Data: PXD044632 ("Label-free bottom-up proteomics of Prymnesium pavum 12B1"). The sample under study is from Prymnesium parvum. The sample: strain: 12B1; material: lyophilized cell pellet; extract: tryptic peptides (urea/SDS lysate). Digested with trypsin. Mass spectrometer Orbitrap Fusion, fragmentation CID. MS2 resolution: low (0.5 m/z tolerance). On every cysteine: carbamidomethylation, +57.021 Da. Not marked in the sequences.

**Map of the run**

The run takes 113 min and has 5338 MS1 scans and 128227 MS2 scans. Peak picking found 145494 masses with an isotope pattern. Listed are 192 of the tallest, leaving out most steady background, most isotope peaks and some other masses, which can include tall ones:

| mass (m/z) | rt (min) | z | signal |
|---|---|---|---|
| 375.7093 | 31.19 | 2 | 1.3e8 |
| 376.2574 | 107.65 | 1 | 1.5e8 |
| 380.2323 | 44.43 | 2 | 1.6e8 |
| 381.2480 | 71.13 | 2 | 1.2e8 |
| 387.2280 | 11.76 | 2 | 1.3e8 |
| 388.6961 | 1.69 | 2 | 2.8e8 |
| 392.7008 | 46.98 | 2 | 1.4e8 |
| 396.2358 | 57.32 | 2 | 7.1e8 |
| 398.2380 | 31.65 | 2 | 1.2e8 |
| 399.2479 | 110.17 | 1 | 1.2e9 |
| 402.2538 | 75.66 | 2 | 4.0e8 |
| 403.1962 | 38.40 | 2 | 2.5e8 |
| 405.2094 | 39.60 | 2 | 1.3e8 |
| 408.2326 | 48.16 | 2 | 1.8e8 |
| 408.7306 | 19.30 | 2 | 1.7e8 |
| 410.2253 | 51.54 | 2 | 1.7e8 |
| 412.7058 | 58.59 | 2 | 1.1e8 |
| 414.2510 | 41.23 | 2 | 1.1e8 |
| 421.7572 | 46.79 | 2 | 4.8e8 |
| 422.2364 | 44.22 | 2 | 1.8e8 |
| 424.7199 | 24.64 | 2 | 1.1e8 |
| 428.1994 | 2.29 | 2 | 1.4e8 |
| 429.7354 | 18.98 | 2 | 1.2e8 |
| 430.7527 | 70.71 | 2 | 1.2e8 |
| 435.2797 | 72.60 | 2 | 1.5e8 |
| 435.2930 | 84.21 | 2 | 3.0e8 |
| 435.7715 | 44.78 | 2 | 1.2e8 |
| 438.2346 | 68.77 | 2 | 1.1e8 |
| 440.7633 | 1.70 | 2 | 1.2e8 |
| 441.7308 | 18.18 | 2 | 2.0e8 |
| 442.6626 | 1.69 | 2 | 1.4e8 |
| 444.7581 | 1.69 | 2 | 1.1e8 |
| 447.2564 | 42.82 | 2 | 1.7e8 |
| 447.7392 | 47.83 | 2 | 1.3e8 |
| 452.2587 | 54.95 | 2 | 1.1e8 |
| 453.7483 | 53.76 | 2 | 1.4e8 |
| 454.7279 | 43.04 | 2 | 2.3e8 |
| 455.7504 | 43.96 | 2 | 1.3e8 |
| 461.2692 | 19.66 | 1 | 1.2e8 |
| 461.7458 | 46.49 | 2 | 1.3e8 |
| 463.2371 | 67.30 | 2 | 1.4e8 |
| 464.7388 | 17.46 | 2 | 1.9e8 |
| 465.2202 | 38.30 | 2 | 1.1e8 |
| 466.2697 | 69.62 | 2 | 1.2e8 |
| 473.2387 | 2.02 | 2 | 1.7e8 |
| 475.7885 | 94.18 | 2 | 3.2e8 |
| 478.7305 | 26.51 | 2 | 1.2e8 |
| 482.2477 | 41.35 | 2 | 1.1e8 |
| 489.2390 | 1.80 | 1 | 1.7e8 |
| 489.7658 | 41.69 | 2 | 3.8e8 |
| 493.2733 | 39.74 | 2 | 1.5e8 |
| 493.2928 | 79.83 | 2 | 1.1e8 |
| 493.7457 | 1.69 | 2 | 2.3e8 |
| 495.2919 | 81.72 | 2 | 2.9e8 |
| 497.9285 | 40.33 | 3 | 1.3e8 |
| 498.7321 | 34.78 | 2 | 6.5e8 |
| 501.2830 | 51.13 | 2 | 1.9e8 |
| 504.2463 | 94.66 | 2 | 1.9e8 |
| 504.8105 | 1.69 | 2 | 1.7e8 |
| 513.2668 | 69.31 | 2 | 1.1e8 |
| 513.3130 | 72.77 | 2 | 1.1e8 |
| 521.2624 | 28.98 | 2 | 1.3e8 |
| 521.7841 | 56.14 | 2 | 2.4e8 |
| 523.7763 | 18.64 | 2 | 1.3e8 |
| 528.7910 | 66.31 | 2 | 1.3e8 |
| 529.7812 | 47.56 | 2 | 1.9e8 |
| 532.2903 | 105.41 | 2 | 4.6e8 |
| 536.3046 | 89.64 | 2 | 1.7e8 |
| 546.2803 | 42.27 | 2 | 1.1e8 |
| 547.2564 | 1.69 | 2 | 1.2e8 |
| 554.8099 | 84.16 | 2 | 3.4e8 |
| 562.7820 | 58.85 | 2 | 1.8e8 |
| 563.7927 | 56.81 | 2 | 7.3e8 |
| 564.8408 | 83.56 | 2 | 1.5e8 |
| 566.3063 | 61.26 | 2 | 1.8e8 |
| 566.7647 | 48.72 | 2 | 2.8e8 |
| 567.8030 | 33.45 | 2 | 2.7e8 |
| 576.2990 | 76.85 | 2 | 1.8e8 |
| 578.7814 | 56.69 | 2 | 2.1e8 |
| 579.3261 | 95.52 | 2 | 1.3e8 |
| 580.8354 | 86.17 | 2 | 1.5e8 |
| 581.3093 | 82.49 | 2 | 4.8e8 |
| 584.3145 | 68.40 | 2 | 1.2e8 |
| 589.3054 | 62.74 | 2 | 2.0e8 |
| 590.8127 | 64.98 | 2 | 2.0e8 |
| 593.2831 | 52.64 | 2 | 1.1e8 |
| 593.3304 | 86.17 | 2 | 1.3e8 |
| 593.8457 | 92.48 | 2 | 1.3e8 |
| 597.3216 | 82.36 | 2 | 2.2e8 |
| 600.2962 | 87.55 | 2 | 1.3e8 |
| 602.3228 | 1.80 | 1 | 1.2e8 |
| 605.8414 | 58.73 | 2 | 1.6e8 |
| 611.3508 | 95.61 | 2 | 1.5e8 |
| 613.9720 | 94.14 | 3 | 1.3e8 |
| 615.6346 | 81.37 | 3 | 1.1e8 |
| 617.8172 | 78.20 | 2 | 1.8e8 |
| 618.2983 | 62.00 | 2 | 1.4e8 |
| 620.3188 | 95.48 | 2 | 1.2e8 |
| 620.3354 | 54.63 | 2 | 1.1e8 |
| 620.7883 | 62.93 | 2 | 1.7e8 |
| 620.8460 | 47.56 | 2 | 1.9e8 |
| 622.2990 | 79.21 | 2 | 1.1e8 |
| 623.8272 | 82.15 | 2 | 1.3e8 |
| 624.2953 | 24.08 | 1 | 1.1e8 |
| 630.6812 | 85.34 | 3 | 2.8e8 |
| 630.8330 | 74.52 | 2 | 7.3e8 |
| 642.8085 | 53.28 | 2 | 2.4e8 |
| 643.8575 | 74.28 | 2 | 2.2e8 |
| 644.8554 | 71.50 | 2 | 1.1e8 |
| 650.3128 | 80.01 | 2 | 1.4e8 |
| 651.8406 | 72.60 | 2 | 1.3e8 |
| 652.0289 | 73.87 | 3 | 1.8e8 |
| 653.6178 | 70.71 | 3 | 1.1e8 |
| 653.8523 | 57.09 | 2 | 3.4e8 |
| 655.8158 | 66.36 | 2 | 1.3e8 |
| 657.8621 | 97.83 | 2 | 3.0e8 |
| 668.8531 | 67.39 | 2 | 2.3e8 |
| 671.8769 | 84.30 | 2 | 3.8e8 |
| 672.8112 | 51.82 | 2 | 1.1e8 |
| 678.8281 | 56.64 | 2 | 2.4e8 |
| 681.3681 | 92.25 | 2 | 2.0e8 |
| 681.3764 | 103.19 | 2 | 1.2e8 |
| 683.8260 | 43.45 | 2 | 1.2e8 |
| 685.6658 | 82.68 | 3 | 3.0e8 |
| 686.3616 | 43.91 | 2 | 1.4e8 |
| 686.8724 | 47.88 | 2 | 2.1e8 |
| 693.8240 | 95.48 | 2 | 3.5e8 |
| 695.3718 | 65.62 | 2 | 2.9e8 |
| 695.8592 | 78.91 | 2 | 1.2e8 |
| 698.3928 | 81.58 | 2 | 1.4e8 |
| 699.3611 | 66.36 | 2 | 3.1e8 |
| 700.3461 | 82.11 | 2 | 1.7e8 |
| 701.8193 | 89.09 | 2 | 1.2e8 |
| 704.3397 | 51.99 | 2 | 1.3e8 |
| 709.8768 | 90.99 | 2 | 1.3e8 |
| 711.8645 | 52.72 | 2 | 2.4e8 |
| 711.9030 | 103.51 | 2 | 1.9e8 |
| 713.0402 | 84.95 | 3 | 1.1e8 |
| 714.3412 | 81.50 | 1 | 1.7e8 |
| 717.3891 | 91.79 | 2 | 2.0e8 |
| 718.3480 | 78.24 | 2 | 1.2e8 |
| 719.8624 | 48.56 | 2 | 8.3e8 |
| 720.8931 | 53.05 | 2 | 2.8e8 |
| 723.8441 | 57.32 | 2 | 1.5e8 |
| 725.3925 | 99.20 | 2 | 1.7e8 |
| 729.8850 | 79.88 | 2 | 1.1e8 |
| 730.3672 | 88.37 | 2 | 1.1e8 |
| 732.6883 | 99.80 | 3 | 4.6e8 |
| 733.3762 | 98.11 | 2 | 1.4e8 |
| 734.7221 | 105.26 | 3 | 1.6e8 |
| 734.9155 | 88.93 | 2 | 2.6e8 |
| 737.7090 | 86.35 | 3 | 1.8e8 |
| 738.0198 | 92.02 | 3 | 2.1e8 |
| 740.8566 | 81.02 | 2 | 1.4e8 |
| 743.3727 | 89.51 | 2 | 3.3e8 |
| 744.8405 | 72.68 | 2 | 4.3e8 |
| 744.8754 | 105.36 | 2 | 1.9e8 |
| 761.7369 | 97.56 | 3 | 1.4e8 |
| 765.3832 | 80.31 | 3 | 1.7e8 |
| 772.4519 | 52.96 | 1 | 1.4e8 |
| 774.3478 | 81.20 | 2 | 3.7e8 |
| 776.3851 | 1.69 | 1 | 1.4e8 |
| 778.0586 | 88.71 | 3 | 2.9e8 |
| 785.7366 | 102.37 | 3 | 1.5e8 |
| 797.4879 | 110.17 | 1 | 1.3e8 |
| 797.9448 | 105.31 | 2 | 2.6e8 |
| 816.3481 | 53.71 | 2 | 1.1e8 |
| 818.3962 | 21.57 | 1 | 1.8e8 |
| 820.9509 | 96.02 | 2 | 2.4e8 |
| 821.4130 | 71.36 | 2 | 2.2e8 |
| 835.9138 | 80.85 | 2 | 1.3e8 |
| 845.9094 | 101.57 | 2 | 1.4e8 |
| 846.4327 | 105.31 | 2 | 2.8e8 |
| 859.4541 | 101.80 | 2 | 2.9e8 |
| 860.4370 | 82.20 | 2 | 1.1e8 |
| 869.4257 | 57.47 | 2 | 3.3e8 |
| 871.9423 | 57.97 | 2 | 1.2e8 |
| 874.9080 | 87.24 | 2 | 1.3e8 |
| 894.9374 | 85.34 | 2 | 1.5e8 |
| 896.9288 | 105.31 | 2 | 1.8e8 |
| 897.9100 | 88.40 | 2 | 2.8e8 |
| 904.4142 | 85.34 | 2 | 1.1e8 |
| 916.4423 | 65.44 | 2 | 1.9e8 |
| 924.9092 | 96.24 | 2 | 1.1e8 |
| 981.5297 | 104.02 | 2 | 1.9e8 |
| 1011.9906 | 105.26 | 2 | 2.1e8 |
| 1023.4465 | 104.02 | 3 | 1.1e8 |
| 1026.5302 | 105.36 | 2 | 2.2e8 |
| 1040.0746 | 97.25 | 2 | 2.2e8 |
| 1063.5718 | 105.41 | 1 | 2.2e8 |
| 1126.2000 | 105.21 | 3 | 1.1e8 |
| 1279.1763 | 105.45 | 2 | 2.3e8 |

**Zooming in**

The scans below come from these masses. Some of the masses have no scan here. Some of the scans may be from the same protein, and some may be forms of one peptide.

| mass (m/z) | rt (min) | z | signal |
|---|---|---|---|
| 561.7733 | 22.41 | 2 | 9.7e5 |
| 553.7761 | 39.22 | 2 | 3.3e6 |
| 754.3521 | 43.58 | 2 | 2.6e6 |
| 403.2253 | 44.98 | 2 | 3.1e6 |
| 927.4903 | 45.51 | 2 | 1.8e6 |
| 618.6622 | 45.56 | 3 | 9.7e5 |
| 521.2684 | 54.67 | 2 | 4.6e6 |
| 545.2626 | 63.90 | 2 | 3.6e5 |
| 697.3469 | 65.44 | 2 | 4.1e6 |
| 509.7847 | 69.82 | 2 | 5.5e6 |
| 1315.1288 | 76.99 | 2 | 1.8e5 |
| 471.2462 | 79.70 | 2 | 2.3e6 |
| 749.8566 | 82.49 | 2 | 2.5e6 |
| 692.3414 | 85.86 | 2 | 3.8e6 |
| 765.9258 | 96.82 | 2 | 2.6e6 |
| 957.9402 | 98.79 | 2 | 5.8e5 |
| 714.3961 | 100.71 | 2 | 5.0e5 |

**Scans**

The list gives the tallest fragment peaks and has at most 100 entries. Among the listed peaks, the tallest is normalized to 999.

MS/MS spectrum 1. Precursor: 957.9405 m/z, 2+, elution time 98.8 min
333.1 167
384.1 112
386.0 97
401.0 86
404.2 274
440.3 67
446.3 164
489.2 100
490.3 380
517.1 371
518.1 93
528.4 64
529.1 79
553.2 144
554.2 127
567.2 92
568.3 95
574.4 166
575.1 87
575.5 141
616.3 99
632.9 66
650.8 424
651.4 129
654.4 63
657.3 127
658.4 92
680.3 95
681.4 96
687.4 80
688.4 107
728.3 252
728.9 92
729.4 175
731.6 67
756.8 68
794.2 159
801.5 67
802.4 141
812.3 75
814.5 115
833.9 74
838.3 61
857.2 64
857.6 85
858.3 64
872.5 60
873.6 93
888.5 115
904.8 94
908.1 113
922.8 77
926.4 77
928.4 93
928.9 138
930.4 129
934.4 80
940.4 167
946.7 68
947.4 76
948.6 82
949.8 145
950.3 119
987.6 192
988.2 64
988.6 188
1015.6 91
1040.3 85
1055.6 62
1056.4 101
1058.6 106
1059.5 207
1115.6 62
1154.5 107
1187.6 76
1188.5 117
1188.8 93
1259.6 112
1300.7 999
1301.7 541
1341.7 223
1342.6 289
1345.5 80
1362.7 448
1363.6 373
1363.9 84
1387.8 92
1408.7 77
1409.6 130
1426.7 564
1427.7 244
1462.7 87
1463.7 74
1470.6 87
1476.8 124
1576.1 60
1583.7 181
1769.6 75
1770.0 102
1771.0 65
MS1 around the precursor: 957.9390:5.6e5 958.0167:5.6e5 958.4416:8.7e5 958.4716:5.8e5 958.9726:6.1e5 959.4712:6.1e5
Peak assignments:
333.1,y2
401.0,b4
446.3,y3
529.1,b5
574.4,y4
657.3,b6
687.4,y5
728.3,b7
801.5,y6
857.2,b8
872.5,y7
928.4,b9
987.6,y8
1058.6,y9
1187.6,y10
1341.7,b13
Rank 1: [+42.0106]-GDDAQQAEADANIQIWK (strong)
Source protein: eRF1/Pelota-like N-terminal domain-containing protein (AB1Y20_017421, A0AB34JM44)

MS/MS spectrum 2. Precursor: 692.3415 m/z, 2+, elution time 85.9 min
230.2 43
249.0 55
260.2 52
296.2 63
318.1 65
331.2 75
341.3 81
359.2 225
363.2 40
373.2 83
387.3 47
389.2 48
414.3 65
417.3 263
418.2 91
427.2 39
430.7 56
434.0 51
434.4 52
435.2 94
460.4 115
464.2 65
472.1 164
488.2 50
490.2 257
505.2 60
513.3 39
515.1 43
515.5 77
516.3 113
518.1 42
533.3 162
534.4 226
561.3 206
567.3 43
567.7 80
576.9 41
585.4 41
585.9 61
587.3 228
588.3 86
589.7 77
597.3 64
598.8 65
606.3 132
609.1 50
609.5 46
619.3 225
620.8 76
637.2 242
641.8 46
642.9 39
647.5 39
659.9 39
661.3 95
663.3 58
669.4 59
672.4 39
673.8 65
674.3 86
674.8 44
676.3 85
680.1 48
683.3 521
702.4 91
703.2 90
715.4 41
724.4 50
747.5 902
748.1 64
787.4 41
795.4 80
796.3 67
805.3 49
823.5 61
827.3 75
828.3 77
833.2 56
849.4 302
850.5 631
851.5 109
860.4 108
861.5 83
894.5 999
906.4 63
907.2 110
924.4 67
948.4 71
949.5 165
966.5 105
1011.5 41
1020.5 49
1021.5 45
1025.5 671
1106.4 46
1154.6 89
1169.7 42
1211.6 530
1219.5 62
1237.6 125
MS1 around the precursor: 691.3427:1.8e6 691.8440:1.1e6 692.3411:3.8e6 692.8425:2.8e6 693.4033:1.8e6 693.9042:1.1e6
Peak assignments:
230.2,b3
260.2,y2
331.2,a4
341.3,b4-H2O
359.2,b4
373.2,y3
460.4,y4
472.1,b5-H2O
490.2,b5
513.3,y9++
561.3,y5
606.3,y11++
619.3,b6-H2O
637.2,b6
641.8,y12++
672.4,y6-H2O
676.3,b7-H2O
683.3,prec-H2O++
747.5,y7
805.3,b8-H2O
823.5,b8
894.5,y8
906.4,b9-H2O
924.4,b9
1011.5,b10
1025.5,y9
1106.4,b11-H2O
1154.6,y10
1211.6,y11
1219.5,b12-H2O
1237.6,b12
Rank 1: TAGEMFGETSLLK (very strong)
Source protein: cGMP-dependent protein kinase (AB1Y20_020340, A0AB34JUU7)

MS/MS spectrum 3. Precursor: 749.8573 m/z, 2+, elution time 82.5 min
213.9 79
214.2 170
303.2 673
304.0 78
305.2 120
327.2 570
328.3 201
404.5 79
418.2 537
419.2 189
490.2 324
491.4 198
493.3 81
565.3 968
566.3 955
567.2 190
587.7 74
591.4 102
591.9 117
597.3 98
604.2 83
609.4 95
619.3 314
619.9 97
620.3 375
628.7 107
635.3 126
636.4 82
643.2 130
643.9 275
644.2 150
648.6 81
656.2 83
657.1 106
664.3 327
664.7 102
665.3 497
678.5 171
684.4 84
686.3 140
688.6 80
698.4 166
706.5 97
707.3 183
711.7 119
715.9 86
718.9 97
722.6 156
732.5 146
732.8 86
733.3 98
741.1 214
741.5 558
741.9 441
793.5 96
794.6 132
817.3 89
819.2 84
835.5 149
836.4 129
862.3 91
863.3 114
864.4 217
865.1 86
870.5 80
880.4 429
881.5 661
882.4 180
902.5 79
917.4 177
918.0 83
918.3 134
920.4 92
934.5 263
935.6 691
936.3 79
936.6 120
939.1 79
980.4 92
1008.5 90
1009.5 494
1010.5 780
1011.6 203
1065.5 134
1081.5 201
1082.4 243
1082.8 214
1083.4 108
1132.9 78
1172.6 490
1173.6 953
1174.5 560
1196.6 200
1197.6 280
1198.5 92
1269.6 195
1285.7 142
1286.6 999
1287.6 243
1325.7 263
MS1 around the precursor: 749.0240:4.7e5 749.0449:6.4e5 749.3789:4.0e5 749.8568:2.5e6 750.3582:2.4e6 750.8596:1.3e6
Peak assignments:
214.2,b2
303.2,y2
327.2,b3
418.2,y3
419.2,y3 13C
490.2,b4
565.3,y4
591.4,a5
619.3,b5
664.3,y5
741.1,prec-H2O++
793.5,y6
817.3,b7-H2O
835.5,b7
880.4,y7
934.5,b8
1009.5,y8
1081.5,b9
1172.6,y9
1196.6,b10
1285.7,y10
Rank 1: NVLYESEVFDQR (very strong)
Source protein: eRF1/Pelota-like N-terminal domain-containing protein (AB1Y20_017421, A0AB34JM44)

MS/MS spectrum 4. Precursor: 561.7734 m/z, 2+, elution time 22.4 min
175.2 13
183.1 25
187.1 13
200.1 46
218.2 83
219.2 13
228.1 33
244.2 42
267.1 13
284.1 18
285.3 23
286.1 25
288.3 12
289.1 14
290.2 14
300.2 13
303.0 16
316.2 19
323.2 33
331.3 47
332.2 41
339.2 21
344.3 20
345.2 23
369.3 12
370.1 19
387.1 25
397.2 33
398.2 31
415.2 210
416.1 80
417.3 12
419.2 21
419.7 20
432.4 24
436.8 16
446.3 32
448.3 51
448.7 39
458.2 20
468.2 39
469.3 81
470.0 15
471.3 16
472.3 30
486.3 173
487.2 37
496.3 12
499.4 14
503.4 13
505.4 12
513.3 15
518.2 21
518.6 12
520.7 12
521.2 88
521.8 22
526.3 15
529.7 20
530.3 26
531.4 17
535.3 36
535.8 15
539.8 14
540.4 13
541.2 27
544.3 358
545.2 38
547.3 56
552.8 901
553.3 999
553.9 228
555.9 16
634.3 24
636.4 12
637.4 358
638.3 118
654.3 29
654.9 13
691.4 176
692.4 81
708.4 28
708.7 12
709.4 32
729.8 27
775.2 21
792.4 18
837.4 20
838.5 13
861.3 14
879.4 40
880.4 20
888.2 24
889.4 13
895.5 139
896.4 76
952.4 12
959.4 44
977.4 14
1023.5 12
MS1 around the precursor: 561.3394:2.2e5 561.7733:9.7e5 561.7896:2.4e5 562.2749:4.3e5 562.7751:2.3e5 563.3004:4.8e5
Peak assignments:
218.2,y2
228.1,b2
285.3,b3
331.3,y3
415.2,b4-NH3
416.1,b4-NH3 13C
419.7,y8++
432.4,b4
446.3,y4
448.3,y9++
472.3,b5-NH3
530.3,y5-NH3
547.3,y5
552.8,prec-H2O++
691.4,y7
692.4,y7 13C
775.2,b8-NH3
895.5,y9
896.4,y9 13C
959.4,b10-NH3
Rank 1: QVGM[+15.9949]GSTDIAK (very strong)
Source protein: cGMP-dependent protein kinase (AB1Y20_020340, A0AB34JUU7)

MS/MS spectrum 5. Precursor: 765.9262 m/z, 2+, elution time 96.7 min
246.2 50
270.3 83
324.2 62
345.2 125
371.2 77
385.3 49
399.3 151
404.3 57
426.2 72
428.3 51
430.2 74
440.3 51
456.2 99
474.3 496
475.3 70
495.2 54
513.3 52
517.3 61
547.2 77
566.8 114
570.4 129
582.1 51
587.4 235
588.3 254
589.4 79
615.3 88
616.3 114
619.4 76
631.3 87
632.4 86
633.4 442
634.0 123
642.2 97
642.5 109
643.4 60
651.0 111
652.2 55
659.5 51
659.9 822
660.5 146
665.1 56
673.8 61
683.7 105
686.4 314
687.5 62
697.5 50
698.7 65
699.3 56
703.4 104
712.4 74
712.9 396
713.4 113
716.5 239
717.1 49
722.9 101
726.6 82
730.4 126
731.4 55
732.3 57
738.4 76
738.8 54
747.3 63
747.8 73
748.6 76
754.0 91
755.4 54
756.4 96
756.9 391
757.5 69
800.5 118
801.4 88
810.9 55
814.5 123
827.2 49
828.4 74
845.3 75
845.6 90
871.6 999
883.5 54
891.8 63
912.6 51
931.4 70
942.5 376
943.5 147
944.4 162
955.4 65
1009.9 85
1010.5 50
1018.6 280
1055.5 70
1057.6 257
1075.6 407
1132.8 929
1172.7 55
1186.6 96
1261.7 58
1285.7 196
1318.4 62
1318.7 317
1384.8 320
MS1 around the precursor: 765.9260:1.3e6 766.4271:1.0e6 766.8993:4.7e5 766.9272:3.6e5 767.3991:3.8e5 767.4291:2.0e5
Peak assignments:
246.2,y2
270.3,b3
345.2,y3
371.2,a4
399.3,b4
428.3,a5
456.2,b5
474.3,y4
475.3,y4 13C
495.2,b6-H2O
513.3,b6
566.8,y11++
570.4,y5-NH3
587.4,y5
631.3,y12++
659.9,y13++
686.4,y6
687.5,y6 13C
699.3,b8-H2O
716.5,y14++
756.9,prec-H2O++
814.5,y7
828.4,b9-NH3
871.6,y8
944.4,b10
1018.6,y9
1057.6,b11
1075.6,y10
1132.8,y11
1186.6,b12
1261.7,y12
1285.7,b13
1318.7,y13
1384.8,b14
Rank 1: VLGEGGFGQVIEVVK (weak); VLGEGGFGQVLEVVK (very weak)
These differ only by I and L, which have the same mass.
Source protein: cGMP-dependent protein kinase (AB1Y20_020340, A0AB34JUU7)

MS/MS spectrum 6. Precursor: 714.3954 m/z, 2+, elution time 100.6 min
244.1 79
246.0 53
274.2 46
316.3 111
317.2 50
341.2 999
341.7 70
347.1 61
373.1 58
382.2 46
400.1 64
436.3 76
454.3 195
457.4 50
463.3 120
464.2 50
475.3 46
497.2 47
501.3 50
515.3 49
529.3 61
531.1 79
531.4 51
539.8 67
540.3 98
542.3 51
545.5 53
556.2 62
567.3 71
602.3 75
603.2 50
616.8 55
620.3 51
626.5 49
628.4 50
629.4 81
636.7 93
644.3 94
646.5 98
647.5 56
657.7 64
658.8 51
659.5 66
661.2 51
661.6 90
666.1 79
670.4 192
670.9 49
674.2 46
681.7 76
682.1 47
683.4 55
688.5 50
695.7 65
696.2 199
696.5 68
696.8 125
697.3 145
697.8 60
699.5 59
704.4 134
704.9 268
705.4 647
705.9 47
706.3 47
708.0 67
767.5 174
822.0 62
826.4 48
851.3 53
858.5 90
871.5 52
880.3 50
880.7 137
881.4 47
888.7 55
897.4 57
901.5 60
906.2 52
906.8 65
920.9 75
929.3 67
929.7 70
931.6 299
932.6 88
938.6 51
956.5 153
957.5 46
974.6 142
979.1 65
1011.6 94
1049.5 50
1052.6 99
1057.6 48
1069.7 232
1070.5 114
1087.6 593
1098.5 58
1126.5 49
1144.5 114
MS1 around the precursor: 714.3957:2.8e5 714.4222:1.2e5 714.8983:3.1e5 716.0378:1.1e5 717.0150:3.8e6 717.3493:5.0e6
Peak assignments:
244.1,y2
341.2,y3
400.1,b5-NH3
436.3,y4-H2O
454.3,y4
644.3,b7-NH3
705.4,prec-H2O++
767.5,y7
880.7,y8
956.5,b10-H2O
974.6,b10
1011.6,y9
1069.7,b11-H2O
1087.6,b11
Rank 1: GNGTSMISLILPPK (very strong)
Source protein: eRF1/Pelota-like N-terminal domain-containing protein (AB1Y20_017421, A0AB34JM44)

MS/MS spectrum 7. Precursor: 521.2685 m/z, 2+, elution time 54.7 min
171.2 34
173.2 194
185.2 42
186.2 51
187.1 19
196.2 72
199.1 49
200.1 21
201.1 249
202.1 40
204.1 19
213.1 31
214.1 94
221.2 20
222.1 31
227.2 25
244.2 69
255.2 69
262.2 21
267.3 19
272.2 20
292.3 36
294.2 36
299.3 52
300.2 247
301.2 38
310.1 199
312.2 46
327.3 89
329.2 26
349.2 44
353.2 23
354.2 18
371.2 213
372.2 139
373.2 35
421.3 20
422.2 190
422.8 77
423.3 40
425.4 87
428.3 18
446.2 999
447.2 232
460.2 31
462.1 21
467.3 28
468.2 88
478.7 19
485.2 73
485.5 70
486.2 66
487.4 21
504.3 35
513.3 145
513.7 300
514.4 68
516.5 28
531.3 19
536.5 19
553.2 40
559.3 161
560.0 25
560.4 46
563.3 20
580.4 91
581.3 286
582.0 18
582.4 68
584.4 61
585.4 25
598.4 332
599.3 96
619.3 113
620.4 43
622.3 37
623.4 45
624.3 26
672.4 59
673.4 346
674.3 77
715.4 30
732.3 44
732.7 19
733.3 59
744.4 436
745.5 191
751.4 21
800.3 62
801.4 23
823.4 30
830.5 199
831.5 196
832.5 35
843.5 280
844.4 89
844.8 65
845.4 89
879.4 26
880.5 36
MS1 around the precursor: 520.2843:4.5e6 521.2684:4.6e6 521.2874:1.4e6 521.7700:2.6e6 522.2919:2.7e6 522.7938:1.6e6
Peak assignments: none made
Rank 1: no confident match

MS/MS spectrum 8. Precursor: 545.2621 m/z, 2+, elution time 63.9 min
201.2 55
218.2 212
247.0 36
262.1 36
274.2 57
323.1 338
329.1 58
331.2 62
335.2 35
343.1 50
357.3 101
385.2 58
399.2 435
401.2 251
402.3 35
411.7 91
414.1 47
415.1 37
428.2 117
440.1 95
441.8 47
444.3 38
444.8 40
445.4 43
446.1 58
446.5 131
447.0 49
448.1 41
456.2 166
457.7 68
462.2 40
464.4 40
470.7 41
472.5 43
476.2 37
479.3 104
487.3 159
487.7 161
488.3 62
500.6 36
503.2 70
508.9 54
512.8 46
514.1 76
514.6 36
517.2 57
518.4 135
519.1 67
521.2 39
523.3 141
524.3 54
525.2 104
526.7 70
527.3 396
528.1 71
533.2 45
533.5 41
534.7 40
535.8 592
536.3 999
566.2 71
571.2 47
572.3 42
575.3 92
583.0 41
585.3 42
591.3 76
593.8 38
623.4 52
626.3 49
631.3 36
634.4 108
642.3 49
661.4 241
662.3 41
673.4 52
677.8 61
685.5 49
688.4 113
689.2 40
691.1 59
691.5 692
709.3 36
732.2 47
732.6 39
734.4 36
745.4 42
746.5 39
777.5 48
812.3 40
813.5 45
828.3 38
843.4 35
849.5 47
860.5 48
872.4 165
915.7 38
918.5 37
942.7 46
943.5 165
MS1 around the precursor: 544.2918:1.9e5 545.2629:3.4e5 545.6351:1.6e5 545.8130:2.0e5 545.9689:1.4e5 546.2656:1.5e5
Against scan 4, this peptide measures about 33.02 Da lighter. The peaks in common include that scan's y2, y4 and y7. Moved by the same mass: scan 4's b4 to 399.2.
Peak assignments:
201.2,y2-NH3
218.2,y2
399.2,b4
411.7,y8++
428.2,a5 or y4-H2O
446.5,y4
456.2,b5
525.2,b6-H2O
536.3,prec-H2O++
626.3,b7-H2O
634.4,y6
673.4,y7-H2O
691.5,y7
872.4,b9
943.5,b10
Rank 1: [-17.0265]-QVGMGSTDIAK (very strong)
Source protein: cGMP-dependent protein kinase (AB1Y20_020340, A0AB34JUU7)

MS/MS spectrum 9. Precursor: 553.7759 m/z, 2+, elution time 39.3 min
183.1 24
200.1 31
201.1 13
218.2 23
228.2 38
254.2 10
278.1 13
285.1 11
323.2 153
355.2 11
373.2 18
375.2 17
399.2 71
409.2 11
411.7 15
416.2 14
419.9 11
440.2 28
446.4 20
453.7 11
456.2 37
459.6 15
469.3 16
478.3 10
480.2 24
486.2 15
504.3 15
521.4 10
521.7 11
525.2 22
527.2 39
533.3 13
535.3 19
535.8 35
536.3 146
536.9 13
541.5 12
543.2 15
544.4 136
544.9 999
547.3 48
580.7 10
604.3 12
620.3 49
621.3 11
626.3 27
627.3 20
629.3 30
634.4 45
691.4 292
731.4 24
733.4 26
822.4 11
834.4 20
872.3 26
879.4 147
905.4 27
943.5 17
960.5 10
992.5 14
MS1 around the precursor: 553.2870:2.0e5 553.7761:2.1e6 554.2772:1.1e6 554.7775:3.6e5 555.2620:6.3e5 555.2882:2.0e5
Against scan 4, the neutral mass is about 16.00 Da lighter. Shared peaks include that scan's b2, y2, y4, y5 and y7. Shifted by that mass, divided by the ion's charge: scan 4's y9 to 879.4, y9++ to 440.2.
Peak assignments:
218.2,y2
228.2,b2
399.2,b4-NH3
440.2,y9++
446.4,y4
456.2,b5-NH3
544.9,prec-H2O++
547.3,y5
634.4,y6
691.4,y7
879.4,y9
Rank 1: QVGMGSTDIAK (very strong)
Source protein: cGMP-dependent protein kinase (AB1Y20_020340, A0AB34JUU7)

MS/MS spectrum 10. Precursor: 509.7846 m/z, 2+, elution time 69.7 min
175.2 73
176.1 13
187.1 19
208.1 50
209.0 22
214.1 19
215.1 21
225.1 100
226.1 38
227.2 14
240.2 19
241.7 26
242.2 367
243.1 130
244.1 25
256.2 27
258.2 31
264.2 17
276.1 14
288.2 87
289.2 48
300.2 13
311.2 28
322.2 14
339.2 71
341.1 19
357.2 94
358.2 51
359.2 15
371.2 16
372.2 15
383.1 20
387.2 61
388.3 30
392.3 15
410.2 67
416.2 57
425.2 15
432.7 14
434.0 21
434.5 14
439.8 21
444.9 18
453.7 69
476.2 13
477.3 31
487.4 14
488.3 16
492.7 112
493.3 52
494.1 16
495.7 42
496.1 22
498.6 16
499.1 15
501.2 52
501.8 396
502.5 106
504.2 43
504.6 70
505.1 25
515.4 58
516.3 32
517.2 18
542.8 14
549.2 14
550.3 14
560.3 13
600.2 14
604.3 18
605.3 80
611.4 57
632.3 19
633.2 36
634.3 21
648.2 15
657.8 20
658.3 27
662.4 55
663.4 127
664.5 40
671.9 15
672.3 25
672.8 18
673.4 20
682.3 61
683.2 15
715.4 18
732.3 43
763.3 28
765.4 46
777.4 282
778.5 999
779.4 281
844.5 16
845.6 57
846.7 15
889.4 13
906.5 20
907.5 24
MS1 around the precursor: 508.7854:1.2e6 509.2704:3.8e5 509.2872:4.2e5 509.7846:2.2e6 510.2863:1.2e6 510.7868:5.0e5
Peak assignments:
175.2,y1
225.1,b2-NH3
242.2,b2
258.2,y4++
288.2,y2
339.2,b3-H2O
357.2,b3
387.2,y3
501.8,prec-NH3++
504.2,b4
515.4,y4
662.4,y5
777.4,y6
Rank 1: LQDFQVLR (very strong)
Source protein: cGMP-dependent protein kinase (AB1Y20_020340, A0AB34JUU7)

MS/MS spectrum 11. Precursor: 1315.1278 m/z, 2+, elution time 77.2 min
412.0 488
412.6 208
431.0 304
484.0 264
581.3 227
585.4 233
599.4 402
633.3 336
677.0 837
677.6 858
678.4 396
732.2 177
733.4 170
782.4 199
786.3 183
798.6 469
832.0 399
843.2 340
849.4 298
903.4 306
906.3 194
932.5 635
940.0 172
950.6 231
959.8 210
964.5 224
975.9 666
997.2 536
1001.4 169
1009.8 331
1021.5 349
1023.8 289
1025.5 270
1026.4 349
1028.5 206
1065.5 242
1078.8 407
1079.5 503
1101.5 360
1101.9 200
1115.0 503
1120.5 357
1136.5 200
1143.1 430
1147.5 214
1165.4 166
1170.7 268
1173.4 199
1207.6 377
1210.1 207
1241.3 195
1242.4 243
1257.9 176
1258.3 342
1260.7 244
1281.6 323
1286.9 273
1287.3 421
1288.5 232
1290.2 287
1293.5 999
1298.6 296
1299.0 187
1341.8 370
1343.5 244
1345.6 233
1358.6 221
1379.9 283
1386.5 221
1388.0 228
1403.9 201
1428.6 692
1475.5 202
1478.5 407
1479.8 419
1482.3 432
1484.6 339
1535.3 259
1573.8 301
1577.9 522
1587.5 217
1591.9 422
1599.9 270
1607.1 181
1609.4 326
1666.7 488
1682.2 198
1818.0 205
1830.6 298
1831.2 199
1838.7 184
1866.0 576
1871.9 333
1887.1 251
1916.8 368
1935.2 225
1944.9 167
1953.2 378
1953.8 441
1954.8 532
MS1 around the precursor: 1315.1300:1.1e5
Peak assignments: none made
Rank 1: no reliable match

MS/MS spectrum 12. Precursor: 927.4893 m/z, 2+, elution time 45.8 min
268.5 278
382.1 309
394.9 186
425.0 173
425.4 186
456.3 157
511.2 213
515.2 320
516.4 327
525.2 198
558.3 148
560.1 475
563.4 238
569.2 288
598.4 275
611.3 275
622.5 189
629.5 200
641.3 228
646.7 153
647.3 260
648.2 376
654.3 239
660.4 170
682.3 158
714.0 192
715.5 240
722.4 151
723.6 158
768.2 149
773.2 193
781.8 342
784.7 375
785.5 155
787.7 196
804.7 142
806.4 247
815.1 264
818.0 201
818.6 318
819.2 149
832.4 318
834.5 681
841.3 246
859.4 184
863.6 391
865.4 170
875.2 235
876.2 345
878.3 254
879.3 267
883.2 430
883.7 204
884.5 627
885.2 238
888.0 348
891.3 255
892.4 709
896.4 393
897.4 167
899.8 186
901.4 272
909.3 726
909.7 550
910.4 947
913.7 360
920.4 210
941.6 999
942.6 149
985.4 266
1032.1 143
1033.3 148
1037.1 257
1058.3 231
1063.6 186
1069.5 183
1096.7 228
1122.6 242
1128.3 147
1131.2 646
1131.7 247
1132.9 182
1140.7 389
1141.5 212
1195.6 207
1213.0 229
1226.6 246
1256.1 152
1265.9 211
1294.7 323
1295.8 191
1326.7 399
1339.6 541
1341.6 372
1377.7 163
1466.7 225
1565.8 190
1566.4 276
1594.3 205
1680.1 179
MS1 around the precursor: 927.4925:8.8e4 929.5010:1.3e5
Peak assignments:
515.2,b5
558.3,a6
560.1,y5
569.2,b6-NH3
641.3,y6-H2O
787.7,y7
884.5,y8
913.7,b9
941.6,y9
942.6,y9 13C
1069.5,y10
1122.6,y11-H2O
1140.7,y11
1141.5,y11 13C
1195.6,b12
1294.7,b13
1295.8,b13 13C
1339.6,y13
1377.7,b14-H2O
1466.7,b15
1565.8,b16
1680.1,b17
Rank 1: LTQTAAQAQGPQVTAVNR (very strong)
Source protein: cGMP-dependent protein kinase (AB1Y20_020340, A0AB34JUU7)

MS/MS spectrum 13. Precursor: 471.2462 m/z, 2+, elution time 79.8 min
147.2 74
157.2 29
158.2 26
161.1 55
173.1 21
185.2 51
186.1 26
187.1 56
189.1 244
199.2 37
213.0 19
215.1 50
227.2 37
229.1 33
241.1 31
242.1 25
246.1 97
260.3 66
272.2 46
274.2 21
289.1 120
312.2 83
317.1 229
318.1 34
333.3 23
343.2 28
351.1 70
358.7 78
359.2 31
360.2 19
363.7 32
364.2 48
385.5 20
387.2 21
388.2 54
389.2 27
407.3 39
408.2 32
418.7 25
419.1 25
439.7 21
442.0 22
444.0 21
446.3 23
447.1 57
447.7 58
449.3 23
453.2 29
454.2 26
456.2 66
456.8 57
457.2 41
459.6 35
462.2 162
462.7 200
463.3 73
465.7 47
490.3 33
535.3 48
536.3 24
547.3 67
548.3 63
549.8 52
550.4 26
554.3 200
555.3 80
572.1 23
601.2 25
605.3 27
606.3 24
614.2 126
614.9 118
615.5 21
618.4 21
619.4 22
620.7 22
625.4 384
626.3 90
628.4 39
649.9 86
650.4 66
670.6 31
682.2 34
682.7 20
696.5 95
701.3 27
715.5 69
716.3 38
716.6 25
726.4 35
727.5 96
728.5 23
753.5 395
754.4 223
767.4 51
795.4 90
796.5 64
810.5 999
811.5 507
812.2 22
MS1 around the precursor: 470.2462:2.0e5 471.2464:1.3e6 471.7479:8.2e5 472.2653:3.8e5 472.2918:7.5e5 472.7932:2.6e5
Peak assignments:
147.2,y1
161.1,a2
189.1,b2
246.1,b3
260.3,y2
289.1,a4
317.1,b4
388.2,b5
407.3,y3
462.2,prec-H2O++
535.3,b6
554.3,y4
555.3,y4 13C
625.4,y5
626.3,y5 13C
682.2,b7
696.5,y6
753.5,y7
754.4,y7 13C
795.4,b8
810.5,y8
811.5,y8 13C
Rank 1: MGGAAFFIK (very strong)
Source protein: cGMP-dependent protein kinase (AB1Y20_020340, A0AB34JUU7)

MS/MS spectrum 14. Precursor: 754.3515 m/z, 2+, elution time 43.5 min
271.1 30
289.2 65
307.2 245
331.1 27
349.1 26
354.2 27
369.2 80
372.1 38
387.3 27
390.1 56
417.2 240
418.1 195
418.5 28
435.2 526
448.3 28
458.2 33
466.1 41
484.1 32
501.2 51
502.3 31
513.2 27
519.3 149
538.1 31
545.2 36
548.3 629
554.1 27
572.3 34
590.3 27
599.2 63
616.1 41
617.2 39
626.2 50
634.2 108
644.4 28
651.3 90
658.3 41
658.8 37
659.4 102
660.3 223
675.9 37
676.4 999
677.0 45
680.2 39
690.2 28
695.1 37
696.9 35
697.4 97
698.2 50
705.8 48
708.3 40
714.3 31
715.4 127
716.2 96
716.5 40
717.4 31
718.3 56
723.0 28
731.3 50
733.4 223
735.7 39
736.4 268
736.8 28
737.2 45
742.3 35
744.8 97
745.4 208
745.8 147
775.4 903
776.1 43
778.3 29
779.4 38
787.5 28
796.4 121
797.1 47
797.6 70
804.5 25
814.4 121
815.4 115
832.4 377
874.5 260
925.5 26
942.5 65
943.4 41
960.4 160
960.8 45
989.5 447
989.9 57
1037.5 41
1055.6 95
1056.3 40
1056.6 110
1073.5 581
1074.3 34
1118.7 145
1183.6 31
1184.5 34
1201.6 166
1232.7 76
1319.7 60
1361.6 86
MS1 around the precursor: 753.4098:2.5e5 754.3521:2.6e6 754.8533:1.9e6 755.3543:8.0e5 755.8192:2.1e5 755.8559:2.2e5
Peak assignments:
289.2,y2-H2O
307.2,y2
372.1,b4-H2O
390.1,b4
417.2,y3-H2O
435.2,y3
501.2,b5-H2O
519.3,b5
548.3,y4
634.2,b6
651.3,y11-H2O++
659.4,y5-NH3
660.3,y11++
676.4,y5
715.4,b7-H2O
733.4,b7
745.4,prec-H2O++
775.4,y6
814.4,b8-H2O
832.4,b8
874.5,y7
942.5,b9-H2O
960.4,b9
989.5,y8
1055.6,b10-H2O
1073.5,b10
1074.3,b10 13C
1118.7,y9
1183.6,b11-H2O
1184.5,b11-NH3
1201.6,b11
1232.7,y10
1319.7,y11
1361.6,b12
Rank 1: TSSNEDVVQIQCK (very strong)
Source protein: cGMP-dependent protein kinase (AB1Y20_020340, A0AB34JUU7)

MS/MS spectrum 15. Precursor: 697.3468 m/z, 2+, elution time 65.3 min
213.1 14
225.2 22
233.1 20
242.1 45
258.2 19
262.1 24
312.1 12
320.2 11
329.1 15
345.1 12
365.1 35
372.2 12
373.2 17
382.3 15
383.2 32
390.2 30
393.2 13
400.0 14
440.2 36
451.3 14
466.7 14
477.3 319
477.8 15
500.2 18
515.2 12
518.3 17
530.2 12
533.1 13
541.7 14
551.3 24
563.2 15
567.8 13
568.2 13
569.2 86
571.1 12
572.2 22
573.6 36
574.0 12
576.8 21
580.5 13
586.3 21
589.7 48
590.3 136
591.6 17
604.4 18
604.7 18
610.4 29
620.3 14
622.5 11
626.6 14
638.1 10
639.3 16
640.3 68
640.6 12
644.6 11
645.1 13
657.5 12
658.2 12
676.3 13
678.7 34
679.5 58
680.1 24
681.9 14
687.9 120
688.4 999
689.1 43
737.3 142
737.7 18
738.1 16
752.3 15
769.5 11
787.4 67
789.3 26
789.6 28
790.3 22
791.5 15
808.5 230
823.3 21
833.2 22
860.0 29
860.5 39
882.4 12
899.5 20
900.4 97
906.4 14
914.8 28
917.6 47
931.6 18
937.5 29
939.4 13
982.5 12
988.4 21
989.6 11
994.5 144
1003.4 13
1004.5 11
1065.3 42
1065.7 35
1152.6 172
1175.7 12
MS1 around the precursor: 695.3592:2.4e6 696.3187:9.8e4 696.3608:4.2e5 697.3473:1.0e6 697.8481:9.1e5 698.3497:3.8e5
Peak assignments:
225.2,b2-NH3
242.1,b2
262.1,y2
383.2,b4-NH3
390.2,y3
440.2,b5-NH3
477.3,y4
569.2,b6-NH3
576.8,y11++
586.3,b6
590.3,y5
640.3,b7-NH3
688.4,prec-H2O++
737.3,y6
787.4,b8-NH3
808.5,y7
899.5,b9-H2O
900.4,b9-NH3
917.6,b9
937.5,y8
994.5,y9
1065.7,y10
1152.6,y11
Rank 1: QLSAGEAFISQDK (very strong)
Source protein: cGMP-dependent protein kinase (AB1Y20_020340, A0AB34JUU7)

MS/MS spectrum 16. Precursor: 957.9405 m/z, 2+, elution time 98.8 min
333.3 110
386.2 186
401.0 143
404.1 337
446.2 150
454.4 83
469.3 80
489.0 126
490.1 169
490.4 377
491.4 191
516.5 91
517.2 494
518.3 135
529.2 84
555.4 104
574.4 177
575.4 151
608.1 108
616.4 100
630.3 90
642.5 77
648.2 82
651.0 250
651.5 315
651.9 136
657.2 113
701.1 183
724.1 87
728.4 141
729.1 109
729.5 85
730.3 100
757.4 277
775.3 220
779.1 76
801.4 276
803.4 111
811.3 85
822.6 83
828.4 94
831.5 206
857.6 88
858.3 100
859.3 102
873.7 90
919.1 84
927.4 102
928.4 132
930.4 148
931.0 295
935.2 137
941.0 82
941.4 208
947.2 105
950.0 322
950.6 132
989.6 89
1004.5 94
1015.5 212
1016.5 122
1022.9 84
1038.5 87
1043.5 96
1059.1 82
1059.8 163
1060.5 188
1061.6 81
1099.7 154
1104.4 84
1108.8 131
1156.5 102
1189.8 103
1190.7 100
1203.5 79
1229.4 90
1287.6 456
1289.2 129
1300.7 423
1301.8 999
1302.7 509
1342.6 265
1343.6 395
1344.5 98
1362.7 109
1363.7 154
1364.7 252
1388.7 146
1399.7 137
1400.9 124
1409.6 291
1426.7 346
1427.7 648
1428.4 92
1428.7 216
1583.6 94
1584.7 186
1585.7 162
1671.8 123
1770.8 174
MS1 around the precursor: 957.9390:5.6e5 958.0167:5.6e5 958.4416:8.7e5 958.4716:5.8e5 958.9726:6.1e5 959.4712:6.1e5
The same precursor as scan 1 and at about the same time. Recurring here: that scan's b5, b6, b7, b9, y2, y3, y4 and y6.
Peak assignments:
333.3,y2
401.0,b4
446.2,y3
529.2,b5
574.4,y4
657.2,b6
728.4,b7
801.4,y6
928.4,b9
1043.5,b10
Rank 1: [+42.0106]-GDDAQQAEADANIQIWK (strong)
Source protein: eRF1/Pelota-like N-terminal domain-containing protein (AB1Y20_017421, A0AB34JM44)

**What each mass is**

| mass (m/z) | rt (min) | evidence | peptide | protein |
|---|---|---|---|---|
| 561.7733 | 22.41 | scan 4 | QVGM[+15.9949]GSTDIAK | cGMP-dependent protein kinase (A0AB34JUU7) |
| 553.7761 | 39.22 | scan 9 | QVGMGSTDIAK | cGMP-dependent protein kinase (A0AB34JUU7) |
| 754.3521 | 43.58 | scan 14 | TSSNEDVVQIQCK | cGMP-dependent protein kinase (A0AB34JUU7) |
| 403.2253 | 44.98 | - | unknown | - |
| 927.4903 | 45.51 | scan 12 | LTQTAAQAQGPQVTAVNR | cGMP-dependent protein kinase (A0AB34JUU7) |
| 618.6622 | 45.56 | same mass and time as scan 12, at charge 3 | LTQTAAQAQGPQVTAVNR | cGMP-dependent protein kinase (A0AB34JUU7) |
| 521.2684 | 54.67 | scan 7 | unknown | - |
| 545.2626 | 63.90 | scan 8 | [-17.0265]-QVGMGSTDIAK | cGMP-dependent protein kinase (A0AB34JUU7) |
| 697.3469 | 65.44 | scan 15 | QLSAGEAFISQDK | cGMP-dependent protein kinase (A0AB34JUU7) |
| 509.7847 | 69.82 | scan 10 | LQDFQVLR | cGMP-dependent protein kinase (A0AB34JUU7) |
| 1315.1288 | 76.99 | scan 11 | unknown | - |
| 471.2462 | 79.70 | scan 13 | MGGAAFFIK | cGMP-dependent protein kinase (A0AB34JUU7) |
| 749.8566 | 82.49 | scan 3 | NVLYESEVFDQR | eRF1/Pelota-like N-terminal domain-containing protein (A0AB34JM44) |
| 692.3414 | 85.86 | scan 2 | TAGEMFGETSLLK | cGMP-dependent protein kinase (A0AB34JUU7) |
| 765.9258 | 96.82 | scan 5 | VLGEGGFGQVIEVVK (I or L uncertain) | cGMP-dependent protein kinase (A0AB34JUU7) |
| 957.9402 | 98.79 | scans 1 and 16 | [+42.0106]-GDDAQQAEADANIQIWK | eRF1/Pelota-like N-terminal domain-containing protein (A0AB34JM44) |
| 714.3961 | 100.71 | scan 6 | GNGTSMISLILPPK | eRF1/Pelota-like N-terminal domain-containing protein (A0AB34JM44) |

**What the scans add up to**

- Scans 1, 3, 6 and 16: 3 peptides of eRF1/Pelota-like N-terminal domain-containing protein (AB1Y20_017421, A0AB34JM44). These scans cover residues 2-18, 31-44 and 236-247 of its 432 residues.
- Scans 2, 4, 5, 8, 9, 10, 12, 13, 14 and 15: 8 peptides of cGMP-dependent protein kinase (AB1Y20_020340, A0AB34JUU7). These scans cover residues 44-65, 172-182, 253-265, 399-411, 464-481 and 639-661 of its 984 residues.